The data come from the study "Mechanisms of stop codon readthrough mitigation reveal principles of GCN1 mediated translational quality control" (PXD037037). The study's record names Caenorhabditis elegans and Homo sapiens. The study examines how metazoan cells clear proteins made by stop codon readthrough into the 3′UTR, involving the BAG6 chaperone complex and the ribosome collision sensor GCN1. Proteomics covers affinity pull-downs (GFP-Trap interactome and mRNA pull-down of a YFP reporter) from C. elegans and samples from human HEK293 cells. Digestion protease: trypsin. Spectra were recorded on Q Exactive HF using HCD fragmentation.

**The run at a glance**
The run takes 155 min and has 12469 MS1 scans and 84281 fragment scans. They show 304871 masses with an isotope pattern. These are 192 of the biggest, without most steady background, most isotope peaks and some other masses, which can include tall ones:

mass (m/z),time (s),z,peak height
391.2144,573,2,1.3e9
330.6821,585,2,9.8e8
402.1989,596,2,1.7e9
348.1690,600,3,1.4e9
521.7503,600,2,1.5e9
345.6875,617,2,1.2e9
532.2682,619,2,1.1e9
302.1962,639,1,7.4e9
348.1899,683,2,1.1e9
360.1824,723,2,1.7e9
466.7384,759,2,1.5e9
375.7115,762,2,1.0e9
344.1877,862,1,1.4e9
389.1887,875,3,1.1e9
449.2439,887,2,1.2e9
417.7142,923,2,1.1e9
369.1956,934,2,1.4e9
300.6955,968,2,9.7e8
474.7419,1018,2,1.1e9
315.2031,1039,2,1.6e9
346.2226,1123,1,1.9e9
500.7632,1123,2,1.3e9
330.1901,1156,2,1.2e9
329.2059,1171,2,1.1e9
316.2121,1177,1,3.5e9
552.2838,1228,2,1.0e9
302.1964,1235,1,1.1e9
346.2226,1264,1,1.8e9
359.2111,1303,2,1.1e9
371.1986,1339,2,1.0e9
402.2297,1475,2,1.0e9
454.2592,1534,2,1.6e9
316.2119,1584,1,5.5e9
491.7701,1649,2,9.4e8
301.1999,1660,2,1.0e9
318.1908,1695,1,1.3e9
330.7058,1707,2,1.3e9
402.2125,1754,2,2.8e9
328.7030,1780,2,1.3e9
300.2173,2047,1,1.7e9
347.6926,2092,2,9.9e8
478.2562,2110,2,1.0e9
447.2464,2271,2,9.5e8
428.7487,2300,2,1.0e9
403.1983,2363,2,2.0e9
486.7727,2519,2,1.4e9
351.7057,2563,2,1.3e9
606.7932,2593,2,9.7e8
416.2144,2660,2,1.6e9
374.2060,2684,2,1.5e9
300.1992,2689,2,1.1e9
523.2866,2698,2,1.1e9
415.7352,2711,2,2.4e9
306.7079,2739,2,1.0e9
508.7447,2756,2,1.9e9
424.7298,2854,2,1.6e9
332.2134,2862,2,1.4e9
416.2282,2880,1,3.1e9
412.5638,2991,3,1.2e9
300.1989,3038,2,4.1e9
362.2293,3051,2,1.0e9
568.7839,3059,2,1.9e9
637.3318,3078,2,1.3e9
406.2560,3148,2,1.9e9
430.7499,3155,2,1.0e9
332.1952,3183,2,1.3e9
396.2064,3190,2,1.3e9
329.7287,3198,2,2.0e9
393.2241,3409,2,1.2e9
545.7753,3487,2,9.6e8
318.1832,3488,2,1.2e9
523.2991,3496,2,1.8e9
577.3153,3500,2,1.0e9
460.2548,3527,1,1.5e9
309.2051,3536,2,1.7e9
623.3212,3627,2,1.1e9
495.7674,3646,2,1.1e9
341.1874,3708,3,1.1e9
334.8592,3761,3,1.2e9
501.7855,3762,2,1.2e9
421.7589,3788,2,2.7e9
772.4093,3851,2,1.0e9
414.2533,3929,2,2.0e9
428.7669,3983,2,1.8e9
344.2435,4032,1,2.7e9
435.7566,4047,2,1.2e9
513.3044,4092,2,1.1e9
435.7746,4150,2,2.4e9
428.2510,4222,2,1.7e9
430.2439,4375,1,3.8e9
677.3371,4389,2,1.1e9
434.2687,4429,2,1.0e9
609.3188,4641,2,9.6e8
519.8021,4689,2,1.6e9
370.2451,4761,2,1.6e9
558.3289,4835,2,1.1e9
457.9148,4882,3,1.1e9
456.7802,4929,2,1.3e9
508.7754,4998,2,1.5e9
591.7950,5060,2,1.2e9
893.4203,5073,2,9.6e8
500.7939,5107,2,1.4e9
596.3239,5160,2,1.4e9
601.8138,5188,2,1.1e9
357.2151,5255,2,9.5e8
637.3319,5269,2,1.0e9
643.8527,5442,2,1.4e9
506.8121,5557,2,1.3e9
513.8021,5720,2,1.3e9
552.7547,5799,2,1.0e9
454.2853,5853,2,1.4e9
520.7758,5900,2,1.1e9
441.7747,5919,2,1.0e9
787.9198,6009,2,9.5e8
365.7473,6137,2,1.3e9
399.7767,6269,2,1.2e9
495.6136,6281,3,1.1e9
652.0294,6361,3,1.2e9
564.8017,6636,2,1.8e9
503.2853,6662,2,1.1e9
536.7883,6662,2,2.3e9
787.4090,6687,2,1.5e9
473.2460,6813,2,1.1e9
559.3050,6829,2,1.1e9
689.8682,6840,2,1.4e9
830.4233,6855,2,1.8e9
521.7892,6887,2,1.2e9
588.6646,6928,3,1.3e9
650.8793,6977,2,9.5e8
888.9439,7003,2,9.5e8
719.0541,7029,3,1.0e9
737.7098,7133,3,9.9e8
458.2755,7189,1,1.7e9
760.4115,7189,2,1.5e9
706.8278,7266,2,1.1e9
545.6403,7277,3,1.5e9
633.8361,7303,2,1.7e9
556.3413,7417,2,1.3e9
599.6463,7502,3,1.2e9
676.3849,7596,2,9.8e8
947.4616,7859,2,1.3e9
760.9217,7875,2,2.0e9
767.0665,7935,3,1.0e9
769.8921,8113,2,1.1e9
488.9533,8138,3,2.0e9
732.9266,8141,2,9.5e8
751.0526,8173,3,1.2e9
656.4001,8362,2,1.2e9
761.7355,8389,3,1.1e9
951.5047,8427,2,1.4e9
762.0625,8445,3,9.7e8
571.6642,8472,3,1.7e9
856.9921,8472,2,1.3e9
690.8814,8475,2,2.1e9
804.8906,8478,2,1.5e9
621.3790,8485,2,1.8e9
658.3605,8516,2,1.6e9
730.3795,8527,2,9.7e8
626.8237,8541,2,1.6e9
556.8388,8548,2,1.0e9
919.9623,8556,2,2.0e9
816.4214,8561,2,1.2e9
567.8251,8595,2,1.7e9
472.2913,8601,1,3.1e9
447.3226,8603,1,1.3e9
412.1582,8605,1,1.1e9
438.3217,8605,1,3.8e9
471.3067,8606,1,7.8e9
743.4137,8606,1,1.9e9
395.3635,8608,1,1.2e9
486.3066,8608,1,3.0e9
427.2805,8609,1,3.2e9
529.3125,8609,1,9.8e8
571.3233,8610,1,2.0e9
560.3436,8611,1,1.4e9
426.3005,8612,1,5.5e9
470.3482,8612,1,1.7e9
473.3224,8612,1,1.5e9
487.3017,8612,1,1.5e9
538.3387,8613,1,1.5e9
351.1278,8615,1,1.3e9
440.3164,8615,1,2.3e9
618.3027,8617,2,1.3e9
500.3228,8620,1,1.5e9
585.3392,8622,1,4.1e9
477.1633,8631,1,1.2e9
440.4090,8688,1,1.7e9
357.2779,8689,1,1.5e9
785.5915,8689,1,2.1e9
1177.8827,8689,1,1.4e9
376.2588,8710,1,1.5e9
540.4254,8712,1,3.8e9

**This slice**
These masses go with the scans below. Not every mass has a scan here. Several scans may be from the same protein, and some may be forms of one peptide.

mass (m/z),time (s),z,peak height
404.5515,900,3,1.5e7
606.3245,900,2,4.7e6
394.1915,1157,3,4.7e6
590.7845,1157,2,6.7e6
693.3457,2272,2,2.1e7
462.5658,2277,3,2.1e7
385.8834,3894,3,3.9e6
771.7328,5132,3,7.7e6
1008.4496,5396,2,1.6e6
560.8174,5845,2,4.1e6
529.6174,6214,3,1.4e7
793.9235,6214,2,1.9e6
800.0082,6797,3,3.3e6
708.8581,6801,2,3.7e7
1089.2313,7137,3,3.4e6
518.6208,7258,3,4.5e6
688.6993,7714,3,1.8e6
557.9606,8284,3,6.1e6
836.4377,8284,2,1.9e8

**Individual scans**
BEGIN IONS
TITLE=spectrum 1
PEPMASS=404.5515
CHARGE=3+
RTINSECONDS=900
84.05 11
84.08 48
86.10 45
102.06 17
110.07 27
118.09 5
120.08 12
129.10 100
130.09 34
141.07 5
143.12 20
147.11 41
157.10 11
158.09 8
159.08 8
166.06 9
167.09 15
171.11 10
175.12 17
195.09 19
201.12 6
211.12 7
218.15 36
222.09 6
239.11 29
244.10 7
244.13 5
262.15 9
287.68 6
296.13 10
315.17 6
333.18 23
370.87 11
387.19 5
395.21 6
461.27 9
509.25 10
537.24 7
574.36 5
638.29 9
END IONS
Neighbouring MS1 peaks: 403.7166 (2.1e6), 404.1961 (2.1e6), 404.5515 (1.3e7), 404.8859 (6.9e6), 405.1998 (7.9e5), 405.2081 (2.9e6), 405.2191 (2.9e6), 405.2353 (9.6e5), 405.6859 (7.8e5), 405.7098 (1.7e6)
Annotated peaks: 129.10: y1-H2O | 84.08: imm. K-NH3 | 86.10: imm. L/I | 147.11: y1 | 218.15: y2 | 130.09: y1-NH3 | 239.11: b2 | 110.07: imm. H | 333.18: y3 | 195.09: internal HG | 102.06: imm. E | 167.09: y3^2+ | 84.05: imm. E-H2O | 370.87: y10^3+ | 157.10: internal GV | 509.25: b5 | 296.13: b3 | 638.29: b6 | 461.27: y4 | 244.10: internal NE | 211.12: a2 | 287.68: y5^2+ | 201.12: y2-NH3 | 395.21: b4 | 315.17: y3-H2O | 244.13: internal KN[Deamidated] | 574.36: y5
Proposed peptide: THGVNELKN[Deamidated]AK (confidence 0.99)
Source protein: Large ribosomal subunit protein eL15 (rpl-15, P91374)

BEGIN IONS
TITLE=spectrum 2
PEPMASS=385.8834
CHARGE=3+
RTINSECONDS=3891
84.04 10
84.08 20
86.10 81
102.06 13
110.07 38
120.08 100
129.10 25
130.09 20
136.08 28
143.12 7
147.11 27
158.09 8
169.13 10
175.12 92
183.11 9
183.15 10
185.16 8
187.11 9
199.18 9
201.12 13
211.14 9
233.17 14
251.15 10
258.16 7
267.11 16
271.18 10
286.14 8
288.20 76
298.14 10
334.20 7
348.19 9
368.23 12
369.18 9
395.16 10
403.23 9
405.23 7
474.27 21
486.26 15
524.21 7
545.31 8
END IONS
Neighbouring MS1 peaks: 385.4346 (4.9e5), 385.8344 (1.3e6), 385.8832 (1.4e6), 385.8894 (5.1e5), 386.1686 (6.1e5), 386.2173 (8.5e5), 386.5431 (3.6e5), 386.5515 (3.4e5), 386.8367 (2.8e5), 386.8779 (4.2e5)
Annotated peaks: 175.12: y1 | 86.10: imm. L/I | 288.20: y2 | 474.27: y4 | 486.26: b4 | 102.06: a1 | 84.04: imm. E-H2O | 298.14: b2-H2O | 271.18: y2-NH3 | 369.18: b3-H2O | 403.23: y3 | 158.09: y1-NH3 | 286.14: internal VAD
Proposed peptide: EK[Carboxymethyl]AVPVADLR (confidence 0.75) / anything else (confidence 0.25)
Source protein: Cytochrome b-c1 complex subunit Rieske, mitochondrial (isp-1, O44512), if the peptide is right

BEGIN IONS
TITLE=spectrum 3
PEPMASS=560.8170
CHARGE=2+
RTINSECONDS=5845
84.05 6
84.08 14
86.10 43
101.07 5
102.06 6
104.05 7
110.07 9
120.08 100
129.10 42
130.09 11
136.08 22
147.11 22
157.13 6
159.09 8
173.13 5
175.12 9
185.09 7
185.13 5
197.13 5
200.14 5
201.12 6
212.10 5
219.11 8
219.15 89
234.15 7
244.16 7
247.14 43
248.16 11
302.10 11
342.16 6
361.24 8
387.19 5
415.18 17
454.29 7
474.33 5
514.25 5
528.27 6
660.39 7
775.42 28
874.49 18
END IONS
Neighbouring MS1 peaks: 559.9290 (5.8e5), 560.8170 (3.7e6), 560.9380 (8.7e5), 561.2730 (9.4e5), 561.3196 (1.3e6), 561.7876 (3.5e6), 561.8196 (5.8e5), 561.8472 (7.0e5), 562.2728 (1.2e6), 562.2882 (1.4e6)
Annotated peaks: 120.08: imm. F | 219.15: a2 | 86.10: imm. L/I | 247.14: b2 | 129.10: y1-H2O | 775.42: y7 | 147.11: y1 | 874.49: y8 | 415.18: internal N[Deamidated]GEL | 84.08: imm. K-NH3 | 130.09: y1-NH3 | 302.10: internal N[Deamidated]GE | 248.16: y2 | 361.24: y3 | 660.39: y6 | 84.05: imm. E-H2O | 102.06: imm. E | 474.33: y4
Proposed peptide: VFVN[Deamidated]GELITK (confidence 0.99)
Source protein: Endoplasmic reticulum resident protein 44.2 (erp-44.2, Q17688)

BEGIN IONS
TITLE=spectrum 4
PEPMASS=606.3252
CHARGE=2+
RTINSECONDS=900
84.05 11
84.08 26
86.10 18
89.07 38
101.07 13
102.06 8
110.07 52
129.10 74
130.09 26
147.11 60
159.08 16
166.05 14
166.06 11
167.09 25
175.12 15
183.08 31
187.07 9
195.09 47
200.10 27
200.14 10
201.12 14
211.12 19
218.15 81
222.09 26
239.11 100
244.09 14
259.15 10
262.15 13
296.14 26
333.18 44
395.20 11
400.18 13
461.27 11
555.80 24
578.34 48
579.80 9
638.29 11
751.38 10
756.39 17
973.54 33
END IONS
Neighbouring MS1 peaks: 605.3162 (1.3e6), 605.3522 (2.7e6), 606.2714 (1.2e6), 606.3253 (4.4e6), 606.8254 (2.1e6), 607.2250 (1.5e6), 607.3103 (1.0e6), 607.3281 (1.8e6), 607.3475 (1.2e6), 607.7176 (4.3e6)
The same neutral mass as scan 1, in a different charge state and at about the same time. Recurring here: scan 1's b2, b3, b4, b6, y1, y2, y3 and y4.
Annotated peaks: 239.11: b2 | 218.15: y2 | 129.10: y1-H2O | 147.11: y1 | 110.07: imm. H | 195.09: internal HG | 333.18: y3 | 973.54: y9 | 84.08: imm. K-NH3 | 296.14: b3 | 130.09: y1-NH3 | 167.09: internal HG-CO | 555.80: y10^2+ | 211.12: a2 | 86.10: imm. L/I | 159.08: internal N[Deamidated]A-CO | 244.09: internal NE | 201.12: y2-NH3 | 400.18: internal GVNE | 638.29: b6 | 461.27: y4 | 395.20: b4 | 84.05: imm. E-H2O | 200.14: y2-H2O | 751.38: b7 | 187.07: internal N[Deamidated]A | 102.06: imm. E
Proposed peptide: THGVNELKN[Deamidated]AK (confidence 0.99)
Source protein: Large ribosomal subunit protein eL15 (rpl-15, P91374)

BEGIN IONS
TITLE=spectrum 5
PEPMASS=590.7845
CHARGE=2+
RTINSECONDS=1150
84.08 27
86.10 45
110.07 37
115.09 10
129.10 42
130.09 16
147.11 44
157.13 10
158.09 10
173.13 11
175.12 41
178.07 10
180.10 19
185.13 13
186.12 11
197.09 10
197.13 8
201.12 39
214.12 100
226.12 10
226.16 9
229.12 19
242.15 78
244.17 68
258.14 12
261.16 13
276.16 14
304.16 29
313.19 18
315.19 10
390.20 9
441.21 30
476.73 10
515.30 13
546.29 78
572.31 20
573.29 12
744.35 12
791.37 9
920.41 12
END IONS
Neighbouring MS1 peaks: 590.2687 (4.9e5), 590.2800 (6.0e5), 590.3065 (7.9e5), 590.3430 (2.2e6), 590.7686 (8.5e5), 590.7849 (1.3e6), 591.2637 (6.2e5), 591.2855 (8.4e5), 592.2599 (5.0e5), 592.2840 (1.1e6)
Annotated peaks: 244.17: y2 | 86.10: imm. L/I | 147.11: y1 | 129.10: y1-H2O | 201.12: a2 | 110.07: imm. H | 441.21: y7^2+ | 84.08: imm. K-NH3 | 229.12: b2 | 130.09: y1-NH3 | 744.35: y6 | 476.73: y8^2+ | 226.16: y2-H2O
Proposed peptide: DLAHEEQNPK (confidence 0.99)
Source protein: long-chain-fatty-acid--CoA ligase (acs-4, Q20121)

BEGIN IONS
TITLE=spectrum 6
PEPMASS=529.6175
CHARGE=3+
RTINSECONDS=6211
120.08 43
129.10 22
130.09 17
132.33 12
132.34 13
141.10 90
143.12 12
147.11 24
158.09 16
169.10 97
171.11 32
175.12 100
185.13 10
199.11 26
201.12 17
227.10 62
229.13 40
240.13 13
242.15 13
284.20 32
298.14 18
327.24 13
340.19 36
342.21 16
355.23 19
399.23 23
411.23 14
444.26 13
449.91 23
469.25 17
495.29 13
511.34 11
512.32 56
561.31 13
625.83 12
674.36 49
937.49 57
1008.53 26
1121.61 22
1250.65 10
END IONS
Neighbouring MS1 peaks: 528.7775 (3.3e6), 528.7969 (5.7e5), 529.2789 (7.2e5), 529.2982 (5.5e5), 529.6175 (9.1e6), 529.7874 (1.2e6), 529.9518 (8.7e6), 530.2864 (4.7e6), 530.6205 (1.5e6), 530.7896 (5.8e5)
Annotated peaks: 169.10: b2 | 141.10: a2 | 227.10: internal PE | 937.49: y7 | 674.36: y11^2+ | 120.08: imm. F | 340.19: internal PEL | 199.11: internal PE-CO | 1008.53: y8 | 147.11: y1 | 449.91: y11^3+ | 1121.61: y9 | 129.10: y1-H2O | 298.14: internal APE | 469.25: y7^2+ | 130.09: y1-NH3 | 411.23: internal APEL | 561.31: y9^2+ | 240.13: b3 | 625.83: y10^2+ | 1250.65: y10 | 185.13: internal LA
Proposed peptide: APAPELAPFRDQFK (confidence 0.99)
Source protein: long-chain-fatty-acid--CoA ligase (acs-4, Q20121)

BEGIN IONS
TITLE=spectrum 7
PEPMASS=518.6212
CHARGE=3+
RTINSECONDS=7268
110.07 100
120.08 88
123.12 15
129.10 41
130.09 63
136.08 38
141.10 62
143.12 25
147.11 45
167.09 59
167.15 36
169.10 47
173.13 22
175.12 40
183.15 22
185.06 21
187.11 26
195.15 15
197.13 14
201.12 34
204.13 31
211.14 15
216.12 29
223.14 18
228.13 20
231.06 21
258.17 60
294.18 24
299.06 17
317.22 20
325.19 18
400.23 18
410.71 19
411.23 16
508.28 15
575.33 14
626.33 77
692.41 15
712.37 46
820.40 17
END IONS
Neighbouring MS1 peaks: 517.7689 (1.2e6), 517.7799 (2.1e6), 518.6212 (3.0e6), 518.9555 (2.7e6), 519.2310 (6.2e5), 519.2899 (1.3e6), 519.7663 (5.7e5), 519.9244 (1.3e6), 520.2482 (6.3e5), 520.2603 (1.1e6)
Annotated peaks: 110.07: imm. H | 120.08: imm. F | 130.09: y1-NH3 | 141.10: a2 | 169.10: b2 | 712.37: y6 | 147.11: y1 | 129.10: y1-H2O | 136.08: imm. Y | 294.18: y2 | 325.19: internal PLN | 575.33: internal PLNLH
Proposed peptide: PAPLNLHVPAYSFK (confidence 0.70) / anything else (confidence 0.30)
Source protein: Cytochrome b-c1 complex subunit Rieske, mitochondrial (isp-1, O44512), if the peptide is right

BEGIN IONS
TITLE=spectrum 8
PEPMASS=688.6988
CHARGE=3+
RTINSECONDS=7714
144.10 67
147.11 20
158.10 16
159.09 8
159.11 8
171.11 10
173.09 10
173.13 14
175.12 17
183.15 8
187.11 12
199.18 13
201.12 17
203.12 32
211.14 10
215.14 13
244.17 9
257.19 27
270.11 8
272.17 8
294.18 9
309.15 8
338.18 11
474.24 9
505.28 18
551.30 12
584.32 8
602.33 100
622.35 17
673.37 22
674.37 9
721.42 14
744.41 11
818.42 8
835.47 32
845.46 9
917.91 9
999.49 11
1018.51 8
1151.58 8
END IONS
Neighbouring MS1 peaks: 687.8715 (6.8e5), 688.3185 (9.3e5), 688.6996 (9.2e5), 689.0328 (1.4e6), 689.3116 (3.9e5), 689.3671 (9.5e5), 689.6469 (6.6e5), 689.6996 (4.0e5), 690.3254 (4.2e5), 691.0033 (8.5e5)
Annotated peaks: none made
Proposed peptide: no peptide assigned

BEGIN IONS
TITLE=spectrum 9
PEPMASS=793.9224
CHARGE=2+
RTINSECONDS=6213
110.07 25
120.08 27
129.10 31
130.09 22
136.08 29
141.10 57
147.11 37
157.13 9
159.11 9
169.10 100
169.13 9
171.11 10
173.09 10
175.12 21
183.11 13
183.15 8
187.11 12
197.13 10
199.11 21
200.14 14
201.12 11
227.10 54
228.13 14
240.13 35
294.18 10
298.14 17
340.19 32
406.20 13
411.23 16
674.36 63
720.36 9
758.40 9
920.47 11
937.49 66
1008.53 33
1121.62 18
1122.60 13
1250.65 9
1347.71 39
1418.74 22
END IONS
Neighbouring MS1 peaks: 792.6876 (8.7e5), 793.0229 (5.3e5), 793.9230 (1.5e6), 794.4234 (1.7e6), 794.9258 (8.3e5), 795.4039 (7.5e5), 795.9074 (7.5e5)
Same neutral mass as scan 6, in a different charge state and at about the same time. Shared peaks include scan 6's b2, b3, y1, y7, y8, y9, y10 and y11^2+.
Annotated peaks: 169.10: b2 | 937.49: y7 | 674.36: y11^2+ | 141.10: a2 | 227.10: internal PE | 1347.71: y11 | 147.11: y1 | 240.13: b3 | 1008.53: y8 | 340.19: internal PEL | 129.10: y1-H2O | 120.08: imm. F | 130.09: y1-NH3 | 1418.74: y12 | 199.11: internal PE-CO | 1121.62: y9 | 298.14: internal APE | 411.23: internal APEL | 920.47: y7-NH3 | 294.18: y2 | 758.40: y13^2+ | 1250.65: y10
Proposed peptide: APAPELAPFRDQFK (confidence 0.99)
Source protein: long-chain-fatty-acid--CoA ligase (acs-4, Q20121)

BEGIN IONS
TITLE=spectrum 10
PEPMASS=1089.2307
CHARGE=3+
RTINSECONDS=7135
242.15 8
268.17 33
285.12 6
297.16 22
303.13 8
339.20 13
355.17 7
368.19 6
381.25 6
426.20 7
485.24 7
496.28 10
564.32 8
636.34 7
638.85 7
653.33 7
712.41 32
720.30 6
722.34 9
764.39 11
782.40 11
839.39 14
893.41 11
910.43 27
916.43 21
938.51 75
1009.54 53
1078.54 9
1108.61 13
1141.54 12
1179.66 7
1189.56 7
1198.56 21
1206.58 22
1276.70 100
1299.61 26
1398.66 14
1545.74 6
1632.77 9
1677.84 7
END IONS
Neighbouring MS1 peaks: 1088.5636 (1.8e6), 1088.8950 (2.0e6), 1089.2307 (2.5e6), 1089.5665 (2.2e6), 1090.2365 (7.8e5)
Annotated peaks: none made
Proposed peptide: not identified

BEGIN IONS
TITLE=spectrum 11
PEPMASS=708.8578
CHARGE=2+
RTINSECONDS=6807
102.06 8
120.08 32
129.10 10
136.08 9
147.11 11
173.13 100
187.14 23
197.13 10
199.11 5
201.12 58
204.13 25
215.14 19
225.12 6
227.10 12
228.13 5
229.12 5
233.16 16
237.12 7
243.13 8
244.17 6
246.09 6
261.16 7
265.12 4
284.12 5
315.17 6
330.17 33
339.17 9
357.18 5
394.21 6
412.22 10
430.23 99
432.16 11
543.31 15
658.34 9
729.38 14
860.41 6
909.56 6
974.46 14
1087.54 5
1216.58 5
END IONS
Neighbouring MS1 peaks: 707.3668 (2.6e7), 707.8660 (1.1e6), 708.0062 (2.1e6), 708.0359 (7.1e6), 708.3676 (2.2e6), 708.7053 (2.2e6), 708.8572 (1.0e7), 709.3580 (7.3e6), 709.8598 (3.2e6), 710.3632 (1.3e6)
Annotated peaks: 173.13: a2 | 430.23: y4 | 201.12: b2 | 330.17: b3 | 204.13: y2 | 215.14: internal IE-CO | 543.31: y5 | 974.46: y9 | 729.38: y7 | 227.10: internal PE | 432.16: internal NMAD | 147.11: y1 | 412.22: y4-H2O | 129.10: y1-H2O | 658.34: y6 | 339.17: internal EIN-H2O | 102.06: imm. E | 243.13: internal IE | 246.09: internal NM | 315.17: y3-H2O | 225.12: internal IE-H2O | 860.41: y8 | 229.12: internal DI | 228.13: internal IN | 1087.54: y10 | 284.12: internal PEG | 357.18: internal EIN | 199.11: internal PE-CO | 1216.58: y11
Proposed peptide: SIEINMADIPEGK (confidence 0.99)
Source protein: Cytochrome b-c1 complex subunit Rieske, mitochondrial (isp-1, O44512)

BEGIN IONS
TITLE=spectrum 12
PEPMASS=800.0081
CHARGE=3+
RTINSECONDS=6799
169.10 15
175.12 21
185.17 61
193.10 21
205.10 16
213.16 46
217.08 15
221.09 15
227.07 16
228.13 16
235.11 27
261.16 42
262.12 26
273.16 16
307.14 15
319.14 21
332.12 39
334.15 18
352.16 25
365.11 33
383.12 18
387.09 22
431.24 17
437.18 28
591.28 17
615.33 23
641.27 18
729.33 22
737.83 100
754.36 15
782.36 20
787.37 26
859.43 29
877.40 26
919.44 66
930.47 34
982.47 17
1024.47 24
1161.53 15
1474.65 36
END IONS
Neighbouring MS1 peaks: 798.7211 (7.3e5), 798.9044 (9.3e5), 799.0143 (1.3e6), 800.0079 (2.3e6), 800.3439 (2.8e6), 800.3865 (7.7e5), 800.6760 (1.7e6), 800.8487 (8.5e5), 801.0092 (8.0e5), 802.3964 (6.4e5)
Annotated peaks: 737.83: y13^2+ | 261.16: y2 | 1474.65: y13 | 787.37: y14^2+ | 877.40: y8 | 1024.47: y9 | 387.09: b3-H2O | 729.33: y13-NH3^2+ | 591.28: y5 | 227.07: b2-H2O | 1161.53: y10 | 217.08: a2
Proposed peptide: EDC[Carbamidomethyl]SFWVPTDHFGTQTNDNK (confidence 0.90)
Source protein: Endoplasmic reticulum resident protein 44.2 (erp-44.2, Q17688)

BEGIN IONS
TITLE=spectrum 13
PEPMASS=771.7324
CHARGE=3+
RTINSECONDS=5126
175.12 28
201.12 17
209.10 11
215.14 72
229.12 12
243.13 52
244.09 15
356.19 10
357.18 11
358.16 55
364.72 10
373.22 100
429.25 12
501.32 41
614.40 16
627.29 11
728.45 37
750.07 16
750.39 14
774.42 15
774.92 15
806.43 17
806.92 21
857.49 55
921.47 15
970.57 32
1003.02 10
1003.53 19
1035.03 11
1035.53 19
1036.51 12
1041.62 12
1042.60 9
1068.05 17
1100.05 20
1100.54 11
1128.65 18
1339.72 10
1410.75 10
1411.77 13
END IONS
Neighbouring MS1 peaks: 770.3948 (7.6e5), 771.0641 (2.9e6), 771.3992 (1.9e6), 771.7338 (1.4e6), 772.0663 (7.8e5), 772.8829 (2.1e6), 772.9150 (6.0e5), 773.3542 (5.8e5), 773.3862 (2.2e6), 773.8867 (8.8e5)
Annotated peaks: none made
Proposed peptide: unassigned

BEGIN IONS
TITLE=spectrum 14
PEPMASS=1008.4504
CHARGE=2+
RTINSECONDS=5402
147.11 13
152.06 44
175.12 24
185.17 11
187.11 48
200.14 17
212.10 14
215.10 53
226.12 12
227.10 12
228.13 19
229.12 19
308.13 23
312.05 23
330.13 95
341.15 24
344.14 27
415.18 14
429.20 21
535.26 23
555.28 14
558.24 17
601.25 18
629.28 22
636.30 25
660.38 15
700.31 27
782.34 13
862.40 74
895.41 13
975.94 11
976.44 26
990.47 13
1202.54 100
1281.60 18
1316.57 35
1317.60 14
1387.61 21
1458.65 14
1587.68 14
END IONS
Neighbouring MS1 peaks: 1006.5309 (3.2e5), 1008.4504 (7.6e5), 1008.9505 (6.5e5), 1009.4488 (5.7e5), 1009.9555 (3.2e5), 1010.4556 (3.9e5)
Annotated peaks: 1202.54: y10 | 330.13: b3 | 862.40: y7 | 215.10: b2 | 187.11: a2 | 1316.57: y11 | 700.31: b7 | 344.14: internal DVE | 976.44: y8 | 636.30: y5 | 341.15: internal NPE | 535.26: y4 | 629.28: b6 | 1387.61: y12 | 429.20: b4 | 229.12: internal VE | 558.24: b5 | 1458.65: y13 | 415.18: internal DVEA | 1587.68: y14 | 212.10: internal NP | 147.11: y1 | 227.10: internal PE
Proposed peptide: DVDVEAANPENPETN[Deamidated]IC[Carbamidomethyl]K (confidence 0.95)
Source protein: Endo/exonuclease/phosphatase domain-containing protein (CELE_T08B6.4, O44527)

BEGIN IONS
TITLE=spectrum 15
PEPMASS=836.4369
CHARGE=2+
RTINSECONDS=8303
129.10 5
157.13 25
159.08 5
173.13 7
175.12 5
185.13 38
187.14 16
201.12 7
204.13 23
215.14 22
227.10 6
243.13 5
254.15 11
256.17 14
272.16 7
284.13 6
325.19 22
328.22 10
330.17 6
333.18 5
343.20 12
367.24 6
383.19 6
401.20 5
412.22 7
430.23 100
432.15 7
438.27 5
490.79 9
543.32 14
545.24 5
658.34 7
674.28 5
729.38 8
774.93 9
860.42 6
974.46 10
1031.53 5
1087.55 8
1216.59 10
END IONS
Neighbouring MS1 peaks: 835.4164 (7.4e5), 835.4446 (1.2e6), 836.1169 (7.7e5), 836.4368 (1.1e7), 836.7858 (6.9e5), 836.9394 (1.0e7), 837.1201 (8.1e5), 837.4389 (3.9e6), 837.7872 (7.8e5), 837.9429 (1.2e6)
Against scan 11, the neutral mass is about 255.16 Da heavier. Recurring here: scan 11's y4, y5, y6, y7, y8, y9, y10 and y11.
Annotated peaks: 430.23: y4 | 185.13: b2 | 157.13: a2 | 204.13: y2 | 215.14: internal IE-CO | 325.19: b4-H2O | 256.17: b3 | 543.32: y5 | 343.20: b4 | 254.15: internal LAS-H2O | 974.46: y9 | 1216.59: y11 | 1087.55: y10 | 729.38: y7 | 658.34: y6 | 432.15: internal NMAD | 201.12: internal SI | 173.13: internal SI-CO | 412.22: y4-H2O | 272.16: internal LAS | 330.17: internal SIE | 284.13: internal PEG | 227.10: internal PE | 860.42: y8 | 401.20: internal ASIE | 129.10: y1-H2O | 243.13: internal IE | 333.18: y3 | 159.08: internal AS | 438.27: b5-H2O
Proposed peptide: ALASIEINMADIPEGK (confidence 0.99)
Source protein: Cytochrome b-c1 complex subunit Rieske, mitochondrial (isp-1, O44512)

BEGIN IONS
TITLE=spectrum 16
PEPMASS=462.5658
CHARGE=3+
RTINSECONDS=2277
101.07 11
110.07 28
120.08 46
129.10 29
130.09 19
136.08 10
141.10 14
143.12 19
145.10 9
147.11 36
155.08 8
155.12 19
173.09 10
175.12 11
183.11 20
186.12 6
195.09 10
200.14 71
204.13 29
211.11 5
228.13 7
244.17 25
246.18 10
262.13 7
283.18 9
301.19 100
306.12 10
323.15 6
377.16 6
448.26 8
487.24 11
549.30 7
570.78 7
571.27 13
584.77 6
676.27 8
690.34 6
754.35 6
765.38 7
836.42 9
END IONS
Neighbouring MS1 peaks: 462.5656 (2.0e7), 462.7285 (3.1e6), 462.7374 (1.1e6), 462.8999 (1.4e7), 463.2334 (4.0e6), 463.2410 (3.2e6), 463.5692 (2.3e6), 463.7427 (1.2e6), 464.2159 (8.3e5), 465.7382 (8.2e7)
Annotated peaks: 301.19: y3 | 200.14: a2 | 120.08: imm. F | 147.11: y1 | 204.13: y2 | 129.10: y1-H2O | 110.07: imm. H | 130.09: y1-NH3 | 571.27: y11-NH3^2+ | 487.24: y9^2+ | 101.07: imm. Q | 195.09: internal GH | 836.42: y8 | 283.18: y3-H2O | 448.26: y4 | 155.08: internal PG | 570.78: y11-H2O^2+ | 765.38: y7 | 228.13: b2 | 549.30: y5 | 186.12: y2-H2O | 323.15: internal QGH | 211.11: b2-NH3
Proposed peptide: NIQGHASETFPGK (confidence 0.99)
Source protein: long-chain-fatty-acid--CoA ligase (acs-4, Q20121)

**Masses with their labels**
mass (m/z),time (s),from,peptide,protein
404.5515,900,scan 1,THGVNELKN[Deamidated]AK,rpl-15
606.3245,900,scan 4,THGVNELKN[Deamidated]AK,rpl-15
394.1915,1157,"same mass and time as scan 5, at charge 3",DLAHEEQNPK,acs-4
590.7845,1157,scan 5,DLAHEEQNPK,acs-4
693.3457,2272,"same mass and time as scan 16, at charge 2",NIQGHASETFPGK,acs-4
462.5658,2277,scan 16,NIQGHASETFPGK,acs-4
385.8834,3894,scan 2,EK[Carboxymethyl]AVPVADLR (uncertain),"isp-1, if the peptide is right"
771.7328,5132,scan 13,not assigned,-
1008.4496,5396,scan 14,DVDVEAANPENPETN[Deamidated]IC[Carbamidomethyl]K,Endo/exonuclease/phosphatase domain-containing protein (O44527)
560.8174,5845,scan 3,VFVN[Deamidated]GELITK,erp-44.2
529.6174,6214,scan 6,APAPELAPFRDQFK,acs-4
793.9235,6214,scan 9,APAPELAPFRDQFK,acs-4
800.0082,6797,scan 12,EDC[Carbamidomethyl]SFWVPTDHFGTQTNDNK,erp-44.2
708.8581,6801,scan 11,SIEINMADIPEGK,isp-1
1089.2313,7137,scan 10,not assigned,-
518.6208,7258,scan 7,PAPLNLHVPAYSFK (uncertain),"isp-1, if the peptide is right"
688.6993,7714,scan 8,not assigned,-
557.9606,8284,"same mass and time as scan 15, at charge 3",ALASIEINMADIPEGK,isp-1
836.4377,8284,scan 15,ALASIEINMADIPEGK,isp-1

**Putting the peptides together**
- Scans 3 and 12: 2 peptides of Endoplasmic reticulum resident protein 44.2 (erp-44.2, Q17688). These scans cover residues 107-116 and 182-201 of its 413 residues.
- Scans 5, 6, 9 and 16: 3 peptides of long-chain-fatty-acid--CoA ligase (acs-4, Q20121). These scans cover residues 80-92, 160-169 and 251-264 of its 731 residues.
- Scans 11 and 15: 2 peptides of Cytochrome b-c1 complex subunit Rieske, mitochondrial (isp-1, O44512). These scans cover residues 149-164 of its 276 residues. Scans 2 and 7 may belong here too.